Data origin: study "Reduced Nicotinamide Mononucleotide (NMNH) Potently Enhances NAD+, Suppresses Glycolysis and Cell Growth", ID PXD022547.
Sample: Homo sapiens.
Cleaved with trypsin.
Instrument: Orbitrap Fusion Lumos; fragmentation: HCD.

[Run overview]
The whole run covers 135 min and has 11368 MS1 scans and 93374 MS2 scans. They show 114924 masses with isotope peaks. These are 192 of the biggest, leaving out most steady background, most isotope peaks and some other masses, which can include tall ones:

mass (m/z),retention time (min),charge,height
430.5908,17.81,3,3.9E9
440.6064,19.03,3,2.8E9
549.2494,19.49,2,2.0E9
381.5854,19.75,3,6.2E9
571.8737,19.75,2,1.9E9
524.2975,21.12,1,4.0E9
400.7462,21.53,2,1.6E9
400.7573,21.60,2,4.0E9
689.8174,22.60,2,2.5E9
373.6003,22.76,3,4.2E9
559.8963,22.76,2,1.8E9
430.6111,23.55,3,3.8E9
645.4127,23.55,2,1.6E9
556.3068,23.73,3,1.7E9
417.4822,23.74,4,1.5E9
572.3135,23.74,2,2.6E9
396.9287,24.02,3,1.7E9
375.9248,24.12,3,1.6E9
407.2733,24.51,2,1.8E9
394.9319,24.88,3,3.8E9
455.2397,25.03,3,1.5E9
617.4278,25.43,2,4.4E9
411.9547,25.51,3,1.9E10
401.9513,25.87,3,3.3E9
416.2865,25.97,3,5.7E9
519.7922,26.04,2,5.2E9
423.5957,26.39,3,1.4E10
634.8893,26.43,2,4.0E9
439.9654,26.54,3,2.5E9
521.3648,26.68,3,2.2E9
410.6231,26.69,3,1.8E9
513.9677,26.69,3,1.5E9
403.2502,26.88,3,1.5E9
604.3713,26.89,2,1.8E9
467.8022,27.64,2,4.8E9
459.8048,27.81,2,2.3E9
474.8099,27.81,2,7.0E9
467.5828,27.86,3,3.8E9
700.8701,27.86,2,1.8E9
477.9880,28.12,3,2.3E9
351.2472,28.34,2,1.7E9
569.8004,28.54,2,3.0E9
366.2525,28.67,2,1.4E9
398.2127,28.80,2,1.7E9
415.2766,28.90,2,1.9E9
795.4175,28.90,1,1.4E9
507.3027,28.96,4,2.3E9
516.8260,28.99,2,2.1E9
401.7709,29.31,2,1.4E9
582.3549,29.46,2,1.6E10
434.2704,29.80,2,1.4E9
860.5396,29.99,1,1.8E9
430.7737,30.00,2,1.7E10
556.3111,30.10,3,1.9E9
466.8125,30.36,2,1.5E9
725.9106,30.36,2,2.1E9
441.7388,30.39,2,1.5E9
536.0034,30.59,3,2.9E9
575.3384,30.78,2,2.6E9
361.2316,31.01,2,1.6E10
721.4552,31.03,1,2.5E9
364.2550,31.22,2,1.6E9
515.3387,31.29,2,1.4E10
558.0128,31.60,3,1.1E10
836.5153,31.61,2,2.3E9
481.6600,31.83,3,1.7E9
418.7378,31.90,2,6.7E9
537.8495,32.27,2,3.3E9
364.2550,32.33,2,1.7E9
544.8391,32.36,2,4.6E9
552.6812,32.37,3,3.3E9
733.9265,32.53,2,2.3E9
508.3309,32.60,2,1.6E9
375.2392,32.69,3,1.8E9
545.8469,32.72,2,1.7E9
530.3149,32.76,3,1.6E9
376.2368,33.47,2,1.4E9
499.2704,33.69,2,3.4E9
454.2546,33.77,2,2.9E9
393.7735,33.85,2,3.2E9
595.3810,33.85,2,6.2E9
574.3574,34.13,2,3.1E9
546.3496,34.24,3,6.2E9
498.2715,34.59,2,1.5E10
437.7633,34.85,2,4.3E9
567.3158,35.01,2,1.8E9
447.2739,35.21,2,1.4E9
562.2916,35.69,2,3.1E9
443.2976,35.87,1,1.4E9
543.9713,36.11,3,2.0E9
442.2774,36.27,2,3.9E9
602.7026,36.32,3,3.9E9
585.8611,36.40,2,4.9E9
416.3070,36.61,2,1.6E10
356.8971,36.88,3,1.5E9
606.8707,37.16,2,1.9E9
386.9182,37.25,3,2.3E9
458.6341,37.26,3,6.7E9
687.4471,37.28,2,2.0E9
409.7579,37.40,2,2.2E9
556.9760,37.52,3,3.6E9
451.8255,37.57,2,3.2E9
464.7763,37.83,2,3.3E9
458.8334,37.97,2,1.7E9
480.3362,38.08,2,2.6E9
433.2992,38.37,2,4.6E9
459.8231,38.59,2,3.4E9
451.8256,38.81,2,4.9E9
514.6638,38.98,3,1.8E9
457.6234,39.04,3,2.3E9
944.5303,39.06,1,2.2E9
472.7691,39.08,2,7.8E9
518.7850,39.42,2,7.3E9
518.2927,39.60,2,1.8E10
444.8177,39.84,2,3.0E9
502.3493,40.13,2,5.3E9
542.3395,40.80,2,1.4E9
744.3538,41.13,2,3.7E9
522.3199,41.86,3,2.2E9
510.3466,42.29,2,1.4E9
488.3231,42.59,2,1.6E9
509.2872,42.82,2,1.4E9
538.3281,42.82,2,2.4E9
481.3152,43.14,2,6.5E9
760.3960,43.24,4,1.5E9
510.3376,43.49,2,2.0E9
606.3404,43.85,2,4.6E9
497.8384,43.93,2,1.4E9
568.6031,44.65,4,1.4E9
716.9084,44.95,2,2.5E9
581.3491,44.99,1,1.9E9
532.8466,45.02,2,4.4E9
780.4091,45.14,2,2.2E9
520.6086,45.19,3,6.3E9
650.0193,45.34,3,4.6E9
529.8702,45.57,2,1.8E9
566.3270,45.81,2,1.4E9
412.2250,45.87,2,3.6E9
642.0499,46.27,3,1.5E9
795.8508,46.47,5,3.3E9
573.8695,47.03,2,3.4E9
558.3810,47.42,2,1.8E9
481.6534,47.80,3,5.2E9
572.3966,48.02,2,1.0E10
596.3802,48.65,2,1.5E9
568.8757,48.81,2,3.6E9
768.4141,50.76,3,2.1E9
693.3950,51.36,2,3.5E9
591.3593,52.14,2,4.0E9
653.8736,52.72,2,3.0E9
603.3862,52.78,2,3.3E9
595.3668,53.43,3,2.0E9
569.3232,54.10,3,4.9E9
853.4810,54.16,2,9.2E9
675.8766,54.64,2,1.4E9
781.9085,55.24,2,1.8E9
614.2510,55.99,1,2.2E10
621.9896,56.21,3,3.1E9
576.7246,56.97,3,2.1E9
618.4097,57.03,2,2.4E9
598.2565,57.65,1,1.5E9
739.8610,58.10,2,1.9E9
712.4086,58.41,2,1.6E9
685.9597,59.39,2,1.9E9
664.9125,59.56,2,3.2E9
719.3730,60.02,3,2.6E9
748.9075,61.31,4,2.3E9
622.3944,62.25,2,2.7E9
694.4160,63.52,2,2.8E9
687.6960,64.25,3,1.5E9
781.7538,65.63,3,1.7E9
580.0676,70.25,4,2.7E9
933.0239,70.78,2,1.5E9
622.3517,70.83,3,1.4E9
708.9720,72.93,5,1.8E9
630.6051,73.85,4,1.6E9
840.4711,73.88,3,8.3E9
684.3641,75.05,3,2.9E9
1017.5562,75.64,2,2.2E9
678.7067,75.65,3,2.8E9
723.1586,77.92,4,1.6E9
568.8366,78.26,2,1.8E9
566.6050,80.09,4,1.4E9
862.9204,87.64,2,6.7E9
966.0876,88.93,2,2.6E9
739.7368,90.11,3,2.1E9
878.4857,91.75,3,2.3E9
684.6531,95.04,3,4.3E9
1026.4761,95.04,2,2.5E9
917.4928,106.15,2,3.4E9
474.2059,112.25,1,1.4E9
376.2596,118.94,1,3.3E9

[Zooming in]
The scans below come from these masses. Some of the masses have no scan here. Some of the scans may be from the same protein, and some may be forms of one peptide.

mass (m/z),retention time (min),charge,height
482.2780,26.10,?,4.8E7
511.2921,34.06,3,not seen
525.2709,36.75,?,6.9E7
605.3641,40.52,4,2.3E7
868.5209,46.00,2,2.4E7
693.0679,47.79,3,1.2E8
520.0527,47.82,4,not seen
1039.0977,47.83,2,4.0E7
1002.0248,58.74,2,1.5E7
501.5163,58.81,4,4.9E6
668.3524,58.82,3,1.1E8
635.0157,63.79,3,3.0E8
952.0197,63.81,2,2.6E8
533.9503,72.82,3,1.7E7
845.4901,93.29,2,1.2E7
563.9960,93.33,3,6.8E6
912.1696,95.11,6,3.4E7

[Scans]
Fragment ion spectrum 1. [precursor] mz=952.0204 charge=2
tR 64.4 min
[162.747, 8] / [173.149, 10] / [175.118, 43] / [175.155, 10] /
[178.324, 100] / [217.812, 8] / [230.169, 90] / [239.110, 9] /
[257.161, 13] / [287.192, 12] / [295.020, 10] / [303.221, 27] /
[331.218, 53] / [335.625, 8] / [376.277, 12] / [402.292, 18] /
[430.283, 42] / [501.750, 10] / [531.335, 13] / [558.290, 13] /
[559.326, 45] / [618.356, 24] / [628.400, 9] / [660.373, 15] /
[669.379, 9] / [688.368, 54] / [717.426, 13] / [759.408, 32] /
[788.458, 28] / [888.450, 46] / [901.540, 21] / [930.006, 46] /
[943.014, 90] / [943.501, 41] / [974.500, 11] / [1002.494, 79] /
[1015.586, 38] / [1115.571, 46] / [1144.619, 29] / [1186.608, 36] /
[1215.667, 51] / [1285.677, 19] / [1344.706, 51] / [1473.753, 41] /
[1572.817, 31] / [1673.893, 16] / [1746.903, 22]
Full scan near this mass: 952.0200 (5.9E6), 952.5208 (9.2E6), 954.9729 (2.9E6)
Identified fragments: 175.118 (y1), 230.169 (cleaved tag), 257.161 (y2-NH3), 303.221 (a1), 331.218 (b1), 402.292 (a2), 430.283 (b2), 531.335 (a3), 559.326 (b3), 618.356 (y6), 660.373 (a4), 688.368 (b4), 717.426 (y7), 759.408 (b5), 788.458 (y8), 888.450 (b6), 901.540 (y9), 943.014 (prec-H2O++), 943.501 (prec-NH3++), 974.500 (a7), 1002.494 (b7), 1015.586 (y10), 1115.571 (b8), 1144.619 (y11), 1186.608 (b9), 1215.667 (y12), 1285.677 (b10), 1344.706 (y13), 1473.753 (b12), 1572.817 (y15)
Match: (+229.16)-TVEEAENIAVTSGVVR
Match confidence: 99%
Protein: Gamma-synuclein (SNCG, O76070)

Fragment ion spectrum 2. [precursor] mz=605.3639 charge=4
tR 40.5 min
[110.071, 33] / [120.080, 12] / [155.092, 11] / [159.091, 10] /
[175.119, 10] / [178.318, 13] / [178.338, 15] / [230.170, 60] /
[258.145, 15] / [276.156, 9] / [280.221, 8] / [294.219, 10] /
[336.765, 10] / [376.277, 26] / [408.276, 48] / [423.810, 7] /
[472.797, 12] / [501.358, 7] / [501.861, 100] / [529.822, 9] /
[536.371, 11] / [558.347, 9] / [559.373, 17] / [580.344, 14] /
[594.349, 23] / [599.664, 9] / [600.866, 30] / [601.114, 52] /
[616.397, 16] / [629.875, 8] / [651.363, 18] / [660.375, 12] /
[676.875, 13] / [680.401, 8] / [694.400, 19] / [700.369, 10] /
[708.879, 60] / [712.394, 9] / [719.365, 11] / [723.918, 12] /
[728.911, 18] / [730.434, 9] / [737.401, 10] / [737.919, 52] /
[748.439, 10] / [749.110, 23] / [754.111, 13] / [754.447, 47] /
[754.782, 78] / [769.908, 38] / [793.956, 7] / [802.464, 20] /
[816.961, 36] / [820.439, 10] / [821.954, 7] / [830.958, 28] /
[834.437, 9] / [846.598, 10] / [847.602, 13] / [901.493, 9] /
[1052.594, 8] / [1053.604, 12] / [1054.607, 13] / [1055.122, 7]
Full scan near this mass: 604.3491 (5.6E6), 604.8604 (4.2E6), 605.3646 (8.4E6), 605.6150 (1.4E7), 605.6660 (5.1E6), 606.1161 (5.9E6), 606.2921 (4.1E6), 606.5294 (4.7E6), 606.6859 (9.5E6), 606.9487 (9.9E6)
Identified fragments: 230.170 (cleaved tag), 294.219 (b1++), 376.277 (y1), 408.276 (b3++), 423.810 (y3++), 472.797 (b4++), 501.861 (y5++), 529.822 (b5++), 559.373 (y6++), 594.349 (b6++), 600.866 (prec-H2O++++), 601.114 (prec-NH3++++), 616.397 (y7++), 651.363 (b7++), 700.369 (b8-NH3++), 708.879 (b8++), 793.956 (y10-NH3++), 802.464 (y10++)
Match: (+229.16)-K(+229.16)IDENENN(+0.98)GVLK(+229.16)K(+229.16)
Match confidence: 99%
Protein: DDB1- and CUL4-associated factor 8 (DCAF8, Q5TAQ9)

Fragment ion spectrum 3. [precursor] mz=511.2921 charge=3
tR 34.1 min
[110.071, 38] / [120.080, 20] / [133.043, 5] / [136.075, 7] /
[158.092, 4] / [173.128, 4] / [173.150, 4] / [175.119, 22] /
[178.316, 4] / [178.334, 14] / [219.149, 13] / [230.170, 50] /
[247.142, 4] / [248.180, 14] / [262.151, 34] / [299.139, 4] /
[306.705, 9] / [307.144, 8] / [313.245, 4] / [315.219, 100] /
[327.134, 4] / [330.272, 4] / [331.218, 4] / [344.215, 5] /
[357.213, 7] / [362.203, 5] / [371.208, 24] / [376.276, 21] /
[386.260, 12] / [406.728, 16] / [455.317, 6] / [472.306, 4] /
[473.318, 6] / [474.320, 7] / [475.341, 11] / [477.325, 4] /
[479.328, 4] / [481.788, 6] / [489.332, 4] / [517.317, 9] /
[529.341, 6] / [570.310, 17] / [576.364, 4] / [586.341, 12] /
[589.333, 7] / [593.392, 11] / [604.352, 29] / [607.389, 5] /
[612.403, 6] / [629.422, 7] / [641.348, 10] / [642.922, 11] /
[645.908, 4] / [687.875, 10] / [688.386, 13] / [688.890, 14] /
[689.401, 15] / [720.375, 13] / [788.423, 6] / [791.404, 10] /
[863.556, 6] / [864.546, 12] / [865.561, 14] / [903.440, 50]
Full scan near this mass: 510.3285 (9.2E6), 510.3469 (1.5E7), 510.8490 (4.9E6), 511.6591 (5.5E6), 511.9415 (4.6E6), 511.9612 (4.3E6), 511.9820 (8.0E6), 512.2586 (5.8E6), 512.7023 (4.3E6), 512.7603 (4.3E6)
Identified fragments: 120.080 (Imm-F), 158.092 (y1-NH3), 175.119 (y1), 230.170 (cleaved tag), 306.705 (y3-NH3++), 315.219 (y3++), 344.215 (b2), 481.788 (y6++), 570.310 (b4), 612.403 (y3-NH3), 629.422 (y3), 641.348 (b5), 788.423 (b6), 903.440 (b7)
Match: (+229.16)-GGPEAFDPK(+229.16)R
Match confidence: 95%
Protein: Exocyst complex component 5 (EXOC5, O00471)

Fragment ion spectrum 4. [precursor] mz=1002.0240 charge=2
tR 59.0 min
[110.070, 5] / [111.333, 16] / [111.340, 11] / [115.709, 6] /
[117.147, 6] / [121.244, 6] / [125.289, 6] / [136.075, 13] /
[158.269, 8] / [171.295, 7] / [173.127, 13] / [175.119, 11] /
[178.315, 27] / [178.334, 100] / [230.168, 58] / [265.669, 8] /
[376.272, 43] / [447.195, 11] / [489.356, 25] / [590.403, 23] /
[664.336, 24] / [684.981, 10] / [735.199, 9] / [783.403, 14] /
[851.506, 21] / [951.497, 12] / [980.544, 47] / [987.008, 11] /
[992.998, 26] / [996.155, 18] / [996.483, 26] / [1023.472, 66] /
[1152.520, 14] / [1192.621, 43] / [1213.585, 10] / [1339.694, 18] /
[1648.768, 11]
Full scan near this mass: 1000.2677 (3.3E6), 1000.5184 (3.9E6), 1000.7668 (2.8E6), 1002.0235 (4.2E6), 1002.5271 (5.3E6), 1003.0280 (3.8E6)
Identified fragments: 136.075 (Imm-Y), 173.127 (a2), 230.168 (cleaved tag), 376.272 (y1), 489.356 (y2), 590.403 (y3), 664.336 (b6), 783.403 (y11-NH3++), 851.506 (y5), 980.544 (y6), 992.998 (prec-H2O++), 1023.472 (b9), 1152.520 (b10), 1192.621 (y8), 1339.694 (y9)
Match: SIYGSRFPDENFTLK(+229.16)
Match confidence: 99%
Protein: Peptidyl-prolyl cis-trans isomerase F, mitochondrial (PPIF, P30405)

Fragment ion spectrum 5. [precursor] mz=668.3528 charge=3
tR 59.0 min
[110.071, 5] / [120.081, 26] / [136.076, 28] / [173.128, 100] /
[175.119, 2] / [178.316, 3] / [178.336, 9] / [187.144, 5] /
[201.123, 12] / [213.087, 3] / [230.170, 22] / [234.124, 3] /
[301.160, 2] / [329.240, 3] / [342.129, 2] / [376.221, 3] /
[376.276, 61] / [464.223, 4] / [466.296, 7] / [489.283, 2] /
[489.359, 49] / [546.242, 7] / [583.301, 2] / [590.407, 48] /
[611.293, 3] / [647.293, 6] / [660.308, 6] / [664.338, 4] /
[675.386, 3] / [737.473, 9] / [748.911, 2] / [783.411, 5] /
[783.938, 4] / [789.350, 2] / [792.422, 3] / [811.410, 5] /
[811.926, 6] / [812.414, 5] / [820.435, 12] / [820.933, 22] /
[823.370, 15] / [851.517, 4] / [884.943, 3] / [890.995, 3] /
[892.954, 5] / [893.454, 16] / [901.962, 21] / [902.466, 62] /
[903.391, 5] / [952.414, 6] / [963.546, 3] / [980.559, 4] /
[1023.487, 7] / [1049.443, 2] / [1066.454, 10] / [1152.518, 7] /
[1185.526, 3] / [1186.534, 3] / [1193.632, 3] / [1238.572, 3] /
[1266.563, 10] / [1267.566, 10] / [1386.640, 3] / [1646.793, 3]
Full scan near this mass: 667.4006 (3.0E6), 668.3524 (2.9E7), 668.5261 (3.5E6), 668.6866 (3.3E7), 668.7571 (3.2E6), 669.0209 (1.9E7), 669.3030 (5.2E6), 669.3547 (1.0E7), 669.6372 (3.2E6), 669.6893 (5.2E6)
The same neutral mass as scan 4, at another charge and at about the same time. Recurring here: scan 4's b6, b9, b10, y1, y2, y3, y5 and y6.
Identified fragments: 120.081 (Imm-F), 136.076 (Imm-Y), 173.128 (a2), 201.123 (b2), 213.087 (int. PD), 230.170 (cleaved tag), 301.160 (int. GSR), 342.129 (int. PDE), 376.276 (y1), 464.223 (int. YGSR), 489.359 (y2), 590.407 (y3), 664.338 (b6), 737.473 (y4), 783.411 (y11-NH3++), 811.410 (b7), 811.926 (y12-NH3++), 812.414 (b7 M+1), 820.435 (y12++), 820.933 (y12++ M+1), 851.517 (y5), 892.954 (y13-H2O++), 893.454 (y13-NH3++), 901.962 (y13++), 963.546 (y6-NH3), 980.559 (y6), 1023.487 (b9), 1152.518 (b10), 1238.572 (a11), 1266.563 (b11), 1267.566 (b11 M+1)
Match: SIYGSRFPDENFTLK(+229.16)
Match confidence: 99%
Protein: Peptidyl-prolyl cis-trans isomerase F, mitochondrial (PPIF, P30405)

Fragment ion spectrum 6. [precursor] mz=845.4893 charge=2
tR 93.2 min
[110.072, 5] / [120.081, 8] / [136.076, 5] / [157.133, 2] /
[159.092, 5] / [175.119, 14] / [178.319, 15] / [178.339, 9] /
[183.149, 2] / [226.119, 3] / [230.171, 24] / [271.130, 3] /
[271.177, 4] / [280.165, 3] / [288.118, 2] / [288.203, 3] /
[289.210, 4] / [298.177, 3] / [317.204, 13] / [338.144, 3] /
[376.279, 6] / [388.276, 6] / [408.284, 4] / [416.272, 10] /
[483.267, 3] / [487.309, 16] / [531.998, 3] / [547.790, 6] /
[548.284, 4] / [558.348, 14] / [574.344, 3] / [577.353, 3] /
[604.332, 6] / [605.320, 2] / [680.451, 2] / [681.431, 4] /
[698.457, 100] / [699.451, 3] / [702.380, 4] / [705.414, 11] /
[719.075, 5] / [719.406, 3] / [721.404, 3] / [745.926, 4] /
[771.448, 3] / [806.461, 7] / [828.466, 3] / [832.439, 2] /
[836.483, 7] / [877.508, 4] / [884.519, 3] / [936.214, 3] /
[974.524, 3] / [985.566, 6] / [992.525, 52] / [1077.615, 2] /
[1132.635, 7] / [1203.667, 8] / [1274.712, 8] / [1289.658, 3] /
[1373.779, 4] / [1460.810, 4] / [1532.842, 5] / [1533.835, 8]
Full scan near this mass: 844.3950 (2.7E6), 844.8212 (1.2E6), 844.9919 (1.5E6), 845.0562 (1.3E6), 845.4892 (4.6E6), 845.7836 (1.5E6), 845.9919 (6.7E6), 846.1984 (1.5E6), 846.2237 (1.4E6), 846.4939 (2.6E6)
Identified fragments: 120.081 (Imm-F), 175.119 (y1), 230.171 (cleaved tag), 271.177 (y2-NH3), 280.165 (int. PLS-H2O), 288.118 (int. TAD), 288.203 (y2), 289.210 (a1), 298.177 (int. PLS), 317.204 (b1), 388.276 (a2), 416.272 (b2), 487.309 (b3), 558.348 (b4), 680.451 (y6-H2O), 681.431 (y6-NH3), 698.457 (y6), 705.414 (b5), 806.461 (b6), 836.483 (prec-H2O++), 877.508 (b7), 884.519 (y8), 974.524 (b8-H2O), 985.566 (y9), 992.525 (b8), 1132.635 (y10), 1203.667 (y11), 1274.712 (y12), 1373.779 (y13)
Match: (+229.16)-SVAAFTADPLSLLR
Match confidence: 99%
Protein: Arf-GAP with Rho-GAP domain, ANK repeat and PH domain-containing protein 1 (ARAP1, Q96P48)

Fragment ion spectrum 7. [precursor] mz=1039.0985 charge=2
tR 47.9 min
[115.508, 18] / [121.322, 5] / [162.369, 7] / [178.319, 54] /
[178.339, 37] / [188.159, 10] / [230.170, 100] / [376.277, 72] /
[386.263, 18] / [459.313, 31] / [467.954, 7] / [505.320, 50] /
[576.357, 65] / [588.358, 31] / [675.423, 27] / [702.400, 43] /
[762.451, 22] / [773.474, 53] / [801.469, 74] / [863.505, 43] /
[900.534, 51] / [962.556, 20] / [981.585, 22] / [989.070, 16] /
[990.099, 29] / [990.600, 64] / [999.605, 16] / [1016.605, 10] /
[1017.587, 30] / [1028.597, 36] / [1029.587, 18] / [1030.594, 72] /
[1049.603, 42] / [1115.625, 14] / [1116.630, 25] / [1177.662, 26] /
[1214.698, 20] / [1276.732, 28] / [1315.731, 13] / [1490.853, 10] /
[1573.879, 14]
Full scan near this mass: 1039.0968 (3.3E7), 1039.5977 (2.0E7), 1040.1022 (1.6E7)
Identified fragments: 230.170 (cleaved tag), 376.277 (y1), 459.313 (b2), 505.320 (y2), 576.357 (y3), 588.358 (b3), 675.423 (y4), 702.400 (b4), 762.451 (y5), 773.474 (a5), 801.469 (b5), 863.505 (y6), 900.534 (b6), 1028.597 (b7), 1030.594 (prec-NH3++), 1049.603 (y8), 1115.625 (b8), 1177.662 (y9), 1214.698 (b9), 1276.732 (y10), 1315.731 (b10)
Match: TK(+229.16)ENVVQSVTSVAEK(+229.16)
Match confidence: 99%
Protein: Gamma-synuclein (SNCG, O76070)

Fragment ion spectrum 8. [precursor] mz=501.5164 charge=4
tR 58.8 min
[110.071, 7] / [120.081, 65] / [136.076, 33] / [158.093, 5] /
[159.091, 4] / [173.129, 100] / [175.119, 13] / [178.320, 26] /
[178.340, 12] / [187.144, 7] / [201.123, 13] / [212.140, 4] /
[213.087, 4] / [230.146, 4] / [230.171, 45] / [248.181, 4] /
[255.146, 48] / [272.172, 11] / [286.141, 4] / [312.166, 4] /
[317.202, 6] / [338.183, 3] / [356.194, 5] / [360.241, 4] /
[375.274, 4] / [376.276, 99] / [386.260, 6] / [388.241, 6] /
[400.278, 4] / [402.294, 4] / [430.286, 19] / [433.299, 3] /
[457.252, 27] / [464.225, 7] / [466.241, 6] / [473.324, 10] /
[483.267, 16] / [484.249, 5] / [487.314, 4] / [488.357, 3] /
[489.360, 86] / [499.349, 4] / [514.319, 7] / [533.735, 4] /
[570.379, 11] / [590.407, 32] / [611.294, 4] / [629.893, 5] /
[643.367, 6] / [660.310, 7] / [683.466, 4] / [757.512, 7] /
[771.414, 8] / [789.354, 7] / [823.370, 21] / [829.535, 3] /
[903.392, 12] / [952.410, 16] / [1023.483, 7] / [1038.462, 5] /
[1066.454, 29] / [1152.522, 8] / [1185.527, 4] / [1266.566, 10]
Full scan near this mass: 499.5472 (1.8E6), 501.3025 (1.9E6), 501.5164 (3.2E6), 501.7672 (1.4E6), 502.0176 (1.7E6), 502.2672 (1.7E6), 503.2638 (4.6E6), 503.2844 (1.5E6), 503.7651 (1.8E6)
The same neutral mass as scan 5, at another charge and at about the same time. Shared peaks include that scan's b2, b9, b10, b11, y1, y2 and y3.
Identified fragments: 120.081 (Imm-F), 136.076 (Imm-Y), 173.129 (a2), 201.123 (b2), 213.087 (int. PD), 230.171 (cleaved tag), 360.241 (y4-H2O++), 376.276 (y1), 464.225 (int. YGSR), 489.360 (y2), 590.407 (y3), 1023.483 (b9), 1152.522 (b10), 1266.566 (b11)
Match: SIYGSRFPDENFTLK(+229.16)
Match confidence: 99%
Protein: Peptidyl-prolyl cis-trans isomerase F, mitochondrial (PPIF, P30405)

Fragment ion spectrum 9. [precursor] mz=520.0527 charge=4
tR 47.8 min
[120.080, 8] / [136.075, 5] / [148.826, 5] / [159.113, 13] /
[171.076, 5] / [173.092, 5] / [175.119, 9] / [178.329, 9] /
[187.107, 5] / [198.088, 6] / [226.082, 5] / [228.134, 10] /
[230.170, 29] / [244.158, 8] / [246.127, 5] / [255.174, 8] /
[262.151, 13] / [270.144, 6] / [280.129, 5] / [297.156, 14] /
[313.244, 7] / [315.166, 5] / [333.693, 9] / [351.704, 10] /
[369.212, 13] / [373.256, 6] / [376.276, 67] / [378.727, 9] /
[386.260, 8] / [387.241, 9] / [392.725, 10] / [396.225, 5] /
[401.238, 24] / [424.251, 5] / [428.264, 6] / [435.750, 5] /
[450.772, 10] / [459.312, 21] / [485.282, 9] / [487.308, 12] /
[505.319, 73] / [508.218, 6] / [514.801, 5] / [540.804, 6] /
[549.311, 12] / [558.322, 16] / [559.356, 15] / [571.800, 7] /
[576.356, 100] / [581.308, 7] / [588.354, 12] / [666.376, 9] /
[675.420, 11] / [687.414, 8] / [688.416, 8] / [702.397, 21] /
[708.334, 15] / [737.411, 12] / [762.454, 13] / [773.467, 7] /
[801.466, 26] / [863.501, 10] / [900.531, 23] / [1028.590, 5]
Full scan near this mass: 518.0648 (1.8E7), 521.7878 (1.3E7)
Same neutral mass as scan 7, in a different charge state and at about the same time. Shared peaks include that scan's b6, b7, y1, y2, y3, y4, y5 and y6.
Identified fragments: 159.113 (int. SV-CO), 187.107 (int. SV), 228.134 (int. VQ), 230.170 (cleaved tag), 244.158 (y2-H2O++), 297.156 (int. VQS-H2O), 315.166 (int. VQS), 351.704 (b4++), 376.276 (y1), 392.725 (b5-NH3++), 401.238 (b5++), 450.772 (b6++), 459.312 (b2), 487.308 (y2-H2O), 505.319 (y2), 514.801 (b7++), 549.311 (b8-H2O++), 558.322 (b8++), 576.356 (y3), 588.354 (b3), 675.420 (y4), 702.397 (b4), 762.454 (y5), 773.467 (a5), 801.466 (b5), 863.501 (y6), 900.531 (b6), 1028.590 (b7)
Match: TK(+229.16)ENVVQSVTSVAEK(+229.16)
Match confidence: 99%
Protein: Gamma-synuclein (SNCG, O76070)

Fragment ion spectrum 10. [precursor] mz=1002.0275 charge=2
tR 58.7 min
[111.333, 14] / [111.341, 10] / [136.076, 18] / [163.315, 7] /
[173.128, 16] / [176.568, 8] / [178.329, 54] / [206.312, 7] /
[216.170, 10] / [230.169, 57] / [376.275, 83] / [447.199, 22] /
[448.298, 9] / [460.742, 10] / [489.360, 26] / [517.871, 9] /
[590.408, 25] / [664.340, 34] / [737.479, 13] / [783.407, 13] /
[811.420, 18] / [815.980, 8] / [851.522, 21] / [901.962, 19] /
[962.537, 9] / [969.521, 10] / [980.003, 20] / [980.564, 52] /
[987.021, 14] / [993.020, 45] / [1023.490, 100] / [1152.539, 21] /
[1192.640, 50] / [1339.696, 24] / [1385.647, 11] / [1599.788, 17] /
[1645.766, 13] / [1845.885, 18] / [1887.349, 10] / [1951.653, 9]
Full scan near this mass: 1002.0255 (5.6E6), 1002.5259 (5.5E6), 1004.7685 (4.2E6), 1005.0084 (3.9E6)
The same neutral mass as scan 5, at another charge and at about the same time. Shared peaks include scan 5's b10, y1, y2, y3, y4, y5, y6 and y13++.
Identified fragments: 136.076 (Imm-Y), 173.128 (a2), 230.169 (cleaved tag), 376.275 (y1), 489.360 (y2), 590.408 (y3), 664.340 (b6), 737.479 (y4), 783.407 (y11-NH3++), 811.420 (b7), 851.522 (y5), 901.962 (y13++), 962.537 (y6-H2O), 980.564 (y6), 993.020 (prec-H2O++), 1023.490 (b9), 1152.539 (b10), 1192.640 (y8), 1339.696 (y9)
Match: SIYGSRFPDENFTLK(+229.16)
Match confidence: 99%
Protein: Peptidyl-prolyl cis-trans isomerase F, mitochondrial (PPIF, P30405)

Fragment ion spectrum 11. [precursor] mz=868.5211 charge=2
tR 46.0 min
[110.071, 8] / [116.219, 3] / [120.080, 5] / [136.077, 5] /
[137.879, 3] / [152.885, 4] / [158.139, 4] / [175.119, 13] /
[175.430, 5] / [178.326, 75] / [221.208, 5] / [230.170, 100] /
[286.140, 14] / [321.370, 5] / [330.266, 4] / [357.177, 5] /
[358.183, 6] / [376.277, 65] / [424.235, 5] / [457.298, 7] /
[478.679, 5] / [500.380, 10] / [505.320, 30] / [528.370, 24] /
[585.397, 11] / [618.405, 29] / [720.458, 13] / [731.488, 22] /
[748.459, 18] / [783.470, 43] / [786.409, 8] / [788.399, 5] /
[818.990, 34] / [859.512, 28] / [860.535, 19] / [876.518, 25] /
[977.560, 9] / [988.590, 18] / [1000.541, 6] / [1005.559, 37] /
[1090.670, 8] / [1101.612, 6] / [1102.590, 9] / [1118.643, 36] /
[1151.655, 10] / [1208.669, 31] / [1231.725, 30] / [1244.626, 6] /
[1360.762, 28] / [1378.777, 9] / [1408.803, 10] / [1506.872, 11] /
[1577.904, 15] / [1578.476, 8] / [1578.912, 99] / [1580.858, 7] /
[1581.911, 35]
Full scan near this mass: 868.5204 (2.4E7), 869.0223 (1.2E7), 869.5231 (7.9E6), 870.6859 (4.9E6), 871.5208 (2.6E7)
Identified fragments: 120.080 (Imm-F), 230.170 (cleaved tag), 376.277 (y1), 457.298 (y6-H2O++), 505.320 (y2), 618.405 (y3), 731.488 (y4), 859.512 (prec-H2O++), 977.560 (a8), 1005.559 (b8), 1101.612 (b9-NH3), 1118.643 (b9), 1231.725 (b10), 1360.762 (b11)
Match: (+229.16)-NGSFLGLSLLEK(+229.16)
Match confidence: 60%
Protein: Adhesion G protein-coupled receptor A2 (ADGRA2, Q96PE1), if the peptide is right

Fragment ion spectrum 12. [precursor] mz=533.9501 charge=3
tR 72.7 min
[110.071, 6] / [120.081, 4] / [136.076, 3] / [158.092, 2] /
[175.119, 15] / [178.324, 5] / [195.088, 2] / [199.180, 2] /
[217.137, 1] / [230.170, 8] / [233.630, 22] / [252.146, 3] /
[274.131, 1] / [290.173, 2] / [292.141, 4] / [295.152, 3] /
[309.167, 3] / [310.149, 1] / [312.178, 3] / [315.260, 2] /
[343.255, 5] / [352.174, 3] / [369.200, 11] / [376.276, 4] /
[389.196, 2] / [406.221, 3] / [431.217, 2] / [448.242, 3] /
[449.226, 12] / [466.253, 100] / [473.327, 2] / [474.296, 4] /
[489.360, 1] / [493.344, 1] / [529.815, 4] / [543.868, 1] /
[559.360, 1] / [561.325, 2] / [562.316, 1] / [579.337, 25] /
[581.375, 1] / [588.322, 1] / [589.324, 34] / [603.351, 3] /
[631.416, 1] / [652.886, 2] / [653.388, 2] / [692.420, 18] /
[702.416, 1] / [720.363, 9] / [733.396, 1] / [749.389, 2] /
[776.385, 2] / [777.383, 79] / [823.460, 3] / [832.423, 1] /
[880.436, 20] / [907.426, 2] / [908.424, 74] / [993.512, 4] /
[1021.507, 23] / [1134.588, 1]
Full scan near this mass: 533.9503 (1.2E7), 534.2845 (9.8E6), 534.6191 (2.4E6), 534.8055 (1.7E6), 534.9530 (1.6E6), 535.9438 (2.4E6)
Identified fragments: 110.071 (Imm-H), 158.092 (y1-NH3), 175.119 (y1), 195.088 (int. GH), 230.170 (cleaved tag), 233.630 (y4++), 290.173 (y5++), 292.141 (int. PGH), 295.152 (y2-NH3), 312.178 (y2), 315.260 (a1), 343.255 (b1), 352.174 (y3-NH3), 369.200 (y3), 448.242 (y4-H2O), 449.226 (y4-NH3), 466.253 (y4), 474.296 (b2), 561.325 (a3), 579.337 (y5), 589.324 (b3), 692.420 (y6), 720.363 (b4), 749.389 (a5), 777.383 (b5), 823.460 (y7), 908.424 (b6), 993.512 (a7), 1021.507 (b7), 1134.588 (b8)
Match: (+229.16)-LMDMGMLLPGHR
Match confidence: 99%
Protein: Arf-GAP with Rho-GAP domain, ANK repeat and PH domain-containing protein 1 (ARAP1, Q96P48)

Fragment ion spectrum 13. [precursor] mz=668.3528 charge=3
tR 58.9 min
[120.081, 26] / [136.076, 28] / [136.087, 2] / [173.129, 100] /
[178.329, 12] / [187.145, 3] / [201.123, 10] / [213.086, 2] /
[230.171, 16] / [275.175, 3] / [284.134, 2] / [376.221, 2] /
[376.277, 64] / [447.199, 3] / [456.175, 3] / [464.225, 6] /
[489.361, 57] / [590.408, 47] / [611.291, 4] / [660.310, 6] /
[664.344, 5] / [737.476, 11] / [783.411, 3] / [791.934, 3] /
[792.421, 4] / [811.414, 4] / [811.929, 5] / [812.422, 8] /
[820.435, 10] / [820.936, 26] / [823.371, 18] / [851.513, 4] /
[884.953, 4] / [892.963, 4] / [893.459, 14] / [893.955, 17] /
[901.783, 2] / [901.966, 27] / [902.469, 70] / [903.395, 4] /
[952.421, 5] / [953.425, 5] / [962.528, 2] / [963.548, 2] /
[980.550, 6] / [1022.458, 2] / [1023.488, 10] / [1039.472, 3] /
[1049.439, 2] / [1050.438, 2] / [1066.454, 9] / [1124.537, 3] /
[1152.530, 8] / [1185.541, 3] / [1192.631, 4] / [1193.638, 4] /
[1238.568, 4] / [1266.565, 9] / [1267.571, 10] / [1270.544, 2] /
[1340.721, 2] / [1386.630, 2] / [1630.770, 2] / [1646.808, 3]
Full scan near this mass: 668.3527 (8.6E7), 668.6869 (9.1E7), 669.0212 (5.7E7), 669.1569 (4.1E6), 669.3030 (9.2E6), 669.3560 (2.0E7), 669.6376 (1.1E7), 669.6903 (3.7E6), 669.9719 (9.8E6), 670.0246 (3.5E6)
Same precursor as scan 5 and at about the same time. The peaks in common include that scan's y1, y2, y3, y4, y5, y6, y12++ and y13++.
Identified fragments: 120.081 (Imm-F), 136.076 (Imm-Y), 173.129 (a2), 201.123 (b2), 213.086 (int. PD), 230.171 (cleaved tag), 376.277 (y1), 456.175 (int. PDEN), 464.225 (int. YGSR), 489.361 (y2), 590.408 (y3), 664.344 (b6), 737.476 (y4), 783.411 (y11-NH3++), 791.934 (y11++), 811.414 (b7), 811.929 (y12-NH3++), 820.435 (y12++), 851.513 (y5), 892.963 (y13-H2O++), 893.459 (y13-NH3++), 893.955 (y13-NH3++ M+1), 901.966 (y13++), 963.548 (y6-NH3), 980.550 (y6), 1023.488 (b9), 1124.537 (a10), 1152.530 (b10), 1192.631 (y8), 1193.638 (y8 M+1), 1266.565 (b11), 1267.571 (b11 M+1)
Match: SIYGSRFPDENFTLK(+229.16)
Match confidence: 99%
Protein: Peptidyl-prolyl cis-trans isomerase F, mitochondrial (PPIF, P30405)

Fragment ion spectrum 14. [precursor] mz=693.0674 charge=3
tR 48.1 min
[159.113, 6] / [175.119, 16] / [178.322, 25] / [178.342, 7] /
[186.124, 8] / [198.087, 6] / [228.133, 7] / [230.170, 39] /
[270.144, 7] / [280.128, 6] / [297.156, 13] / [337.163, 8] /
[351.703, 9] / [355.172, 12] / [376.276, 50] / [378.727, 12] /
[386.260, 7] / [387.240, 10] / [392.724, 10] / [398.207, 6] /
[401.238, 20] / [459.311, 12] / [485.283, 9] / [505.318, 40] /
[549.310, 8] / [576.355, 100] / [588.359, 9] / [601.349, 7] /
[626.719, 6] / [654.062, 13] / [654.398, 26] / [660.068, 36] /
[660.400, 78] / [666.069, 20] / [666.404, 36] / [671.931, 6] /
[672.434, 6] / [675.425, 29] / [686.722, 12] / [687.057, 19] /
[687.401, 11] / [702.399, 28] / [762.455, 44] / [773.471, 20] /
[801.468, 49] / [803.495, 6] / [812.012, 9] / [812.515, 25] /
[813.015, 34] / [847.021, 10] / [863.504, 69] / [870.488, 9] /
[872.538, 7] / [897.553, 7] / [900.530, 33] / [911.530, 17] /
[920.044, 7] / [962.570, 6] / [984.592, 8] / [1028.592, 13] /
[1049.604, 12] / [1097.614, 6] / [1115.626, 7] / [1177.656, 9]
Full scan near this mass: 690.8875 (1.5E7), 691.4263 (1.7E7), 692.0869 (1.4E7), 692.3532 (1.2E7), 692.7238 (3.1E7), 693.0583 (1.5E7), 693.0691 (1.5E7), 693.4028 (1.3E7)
Same neutral mass as scan 9, at another charge and at about the same time. Recurring here: scan 9's b6, b7, y1, y2, y3, y4, y5 and y6.
Identified fragments: 228.133 (int. VQ), 230.170 (cleaved tag), 351.703 (b4++), 376.276 (y1), 392.724 (b5-NH3++), 401.238 (b5++), 459.311 (b2), 505.318 (y2), 549.310 (b8-H2O++), 576.355 (y3), 588.359 (b3), 601.349 (int. K(+229.16)EN), 675.425 (y4), 702.399 (b4), 762.455 (y5), 773.471 (a5), 801.468 (b5), 863.504 (y6), 872.538 (a6), 900.530 (b6), 962.570 (y7), 1028.592 (b7), 1049.604 (y8), 1097.614 (b8-H2O), 1115.626 (b8), 1177.656 (y9)
Match: TK(+229.16)ENVVQSVTSVAEK(+229.16)
Match confidence: 99%
Protein: Gamma-synuclein (SNCG, O76070)

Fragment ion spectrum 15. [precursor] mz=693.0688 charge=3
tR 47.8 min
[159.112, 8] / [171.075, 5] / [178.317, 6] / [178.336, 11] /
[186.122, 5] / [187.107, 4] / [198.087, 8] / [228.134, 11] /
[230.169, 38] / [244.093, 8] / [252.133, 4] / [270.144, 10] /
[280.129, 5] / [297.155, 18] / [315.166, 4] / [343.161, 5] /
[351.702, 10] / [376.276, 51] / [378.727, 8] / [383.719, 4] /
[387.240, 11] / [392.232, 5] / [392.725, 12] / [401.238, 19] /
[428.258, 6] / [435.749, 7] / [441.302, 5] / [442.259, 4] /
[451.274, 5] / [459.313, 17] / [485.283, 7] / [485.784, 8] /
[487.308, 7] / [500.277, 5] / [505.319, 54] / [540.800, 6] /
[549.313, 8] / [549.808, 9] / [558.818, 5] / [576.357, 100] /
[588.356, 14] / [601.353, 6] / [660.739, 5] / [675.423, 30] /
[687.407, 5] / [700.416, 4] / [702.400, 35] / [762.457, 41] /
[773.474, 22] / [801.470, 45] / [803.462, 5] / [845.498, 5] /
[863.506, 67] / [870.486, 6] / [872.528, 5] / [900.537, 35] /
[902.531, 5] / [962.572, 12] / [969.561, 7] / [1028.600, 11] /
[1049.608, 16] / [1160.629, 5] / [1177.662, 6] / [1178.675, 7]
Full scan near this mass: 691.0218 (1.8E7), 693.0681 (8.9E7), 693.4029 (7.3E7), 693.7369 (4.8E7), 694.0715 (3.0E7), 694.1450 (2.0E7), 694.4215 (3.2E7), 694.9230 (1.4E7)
The same neutral mass as scan 7, at another charge and at about the same time. Recurring here: that scan's y1, y2, y3, y4, y5, y6, y8 and y9.
Identified fragments: 159.112 (int. SV-CO), 187.107 (int. SV), 228.134 (int. VQ), 230.169 (cleaved tag), 244.093 (int. EN), 297.155 (int. VQS-H2O), 315.166 (int. VQS), 343.161 (int. ENV), 351.702 (b4++), 376.276 (y1), 392.232 (b5-H2O++), 392.725 (b5-NH3++), 401.238 (b5++), 441.302 (b2-H2O), 442.259 (b6-NH3++), 459.313 (b2), 487.308 (y2-H2O), 505.319 (y2), 549.313 (b8-H2O++), 549.808 (b8-NH3++), 576.357 (y3), 588.356 (b3), 601.353 (int. K(+229.16)EN), 675.423 (y4), 700.416 (int. K(+229.16)ENV), 702.400 (b4), 762.457 (y5), 773.474 (a5), 801.470 (b5), 845.498 (y6-H2O), 863.506 (y6), 900.537 (b6), 962.572 (y7), 1028.600 (b7), 1049.608 (y8), 1160.629 (y9-NH3), 1177.662 (y9), 1178.675 (y9 M+1)
Match: TK(+229.16)ENVVQSVTSVAEK(+229.16)
Match confidence: 98%
Protein: Gamma-synuclein (SNCG, O76070)

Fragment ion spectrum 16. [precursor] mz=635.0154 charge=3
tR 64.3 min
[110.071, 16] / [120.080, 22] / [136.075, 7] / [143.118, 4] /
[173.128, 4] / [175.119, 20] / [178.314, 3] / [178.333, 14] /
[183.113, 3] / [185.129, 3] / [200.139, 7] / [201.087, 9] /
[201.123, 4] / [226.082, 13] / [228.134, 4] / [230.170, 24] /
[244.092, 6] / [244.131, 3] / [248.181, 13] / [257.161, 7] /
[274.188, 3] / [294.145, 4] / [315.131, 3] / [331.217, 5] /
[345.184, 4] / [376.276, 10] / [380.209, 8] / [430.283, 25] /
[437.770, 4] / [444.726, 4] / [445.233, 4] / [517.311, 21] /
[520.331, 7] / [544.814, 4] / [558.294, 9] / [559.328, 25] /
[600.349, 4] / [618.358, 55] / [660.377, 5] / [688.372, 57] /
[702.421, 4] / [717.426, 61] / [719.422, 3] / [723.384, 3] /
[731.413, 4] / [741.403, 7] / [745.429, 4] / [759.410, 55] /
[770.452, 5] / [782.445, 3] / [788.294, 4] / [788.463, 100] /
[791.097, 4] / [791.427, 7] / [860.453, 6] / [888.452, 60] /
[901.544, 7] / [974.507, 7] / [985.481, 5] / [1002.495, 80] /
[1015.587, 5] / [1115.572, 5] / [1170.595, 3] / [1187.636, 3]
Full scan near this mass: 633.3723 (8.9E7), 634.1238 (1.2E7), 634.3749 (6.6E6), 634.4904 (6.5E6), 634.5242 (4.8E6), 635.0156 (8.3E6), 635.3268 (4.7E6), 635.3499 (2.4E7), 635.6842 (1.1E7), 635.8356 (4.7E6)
Same neutral mass as scan 1, in a different charge state and at about the same time. The peaks in common include that scan's b7, b8, y1, y6, y7, y8, y9 and y10.
Identified fragments: 173.128 (int. VT-CO), 175.119 (y1), 183.113 (int. VT-H2O), 185.129 (int. IA), 200.139 (int. NI-CO), 201.087 (int. EA), 201.123 (int. VT), 226.082 (int. EN-H2O), 228.134 (int. NI), 230.170 (cleaved tag), 244.092 (int. EN), 244.131 (int. SGV), 257.161 (y2-NH3), 274.188 (y2), 315.131 (int. AEN), 331.217 (b1), 430.283 (b2), 517.311 (y5), 559.328 (b3), 600.349 (y6-H2O), 618.358 (y6), 660.377 (a4), 688.372 (b4), 717.426 (y7), 731.413 (a5), 741.403 (b5-H2O), 759.410 (b5), 770.452 (y8-H2O), 788.463 (y8), 860.453 (a6), 888.452 (b6), 901.544 (y9), 1002.495 (b7), 1015.587 (y10), 1115.572 (b8)
Match: (+229.16)-TVEEAENIAVTSGVVR
Match confidence: 99%
Protein: Gamma-synuclein (SNCG, O76070)

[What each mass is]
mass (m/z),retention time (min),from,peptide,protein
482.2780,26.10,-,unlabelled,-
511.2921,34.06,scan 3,(+229.16)-GGPEAFDPK(+229.16)R,EXOC5
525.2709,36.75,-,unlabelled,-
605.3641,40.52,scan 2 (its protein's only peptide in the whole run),(+229.16)-K(+229.16)IDENENN(+0.98)GVLK(+229.16)K(+229.16),DCAF8 (rests on one peptide)
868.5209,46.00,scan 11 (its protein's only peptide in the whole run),(+229.16)-NGSFLGLSLLEK(+229.16) (uncertain),"ADGRA2, if the peptide is right (rests on one peptide)"
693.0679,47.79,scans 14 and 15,TK(+229.16)ENVVQSVTSVAEK(+229.16),SNCG
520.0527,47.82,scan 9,TK(+229.16)ENVVQSVTSVAEK(+229.16),SNCG
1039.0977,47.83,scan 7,TK(+229.16)ENVVQSVTSVAEK(+229.16),SNCG
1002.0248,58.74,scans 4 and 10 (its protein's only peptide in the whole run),SIYGSRFPDENFTLK(+229.16),PPIF (rests on one peptide)
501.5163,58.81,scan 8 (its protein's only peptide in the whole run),SIYGSRFPDENFTLK(+229.16),PPIF (rests on one peptide)
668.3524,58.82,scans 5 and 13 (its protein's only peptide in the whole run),SIYGSRFPDENFTLK(+229.16),PPIF (rests on one peptide)
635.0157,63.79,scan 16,(+229.16)-TVEEAENIAVTSGVVR,SNCG
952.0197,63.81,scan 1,(+229.16)-TVEEAENIAVTSGVVR,SNCG
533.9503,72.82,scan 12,(+229.16)-LMDMGMLLPGHR,ARAP1
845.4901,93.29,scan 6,(+229.16)-SVAAFTADPLSLLR,ARAP1
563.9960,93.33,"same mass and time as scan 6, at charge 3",(+229.16)-SVAAFTADPLSLLR,ARAP1
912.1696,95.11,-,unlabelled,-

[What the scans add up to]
- Scans 1, 7, 9, 14, 15 and 16: 2 peptides of Gamma-synuclein (SNCG, O76070). These scans cover residues 44-58 and 81-96 of its 127 residues.
- Scans 6 and 12: 2 peptides of Arf-GAP with Rho-GAP domain, ANK repeat and PH domain-containing protein 1 (ARAP1, Q96P48). These scans cover residues 46-57 and 1435-1448 of its 1450 residues.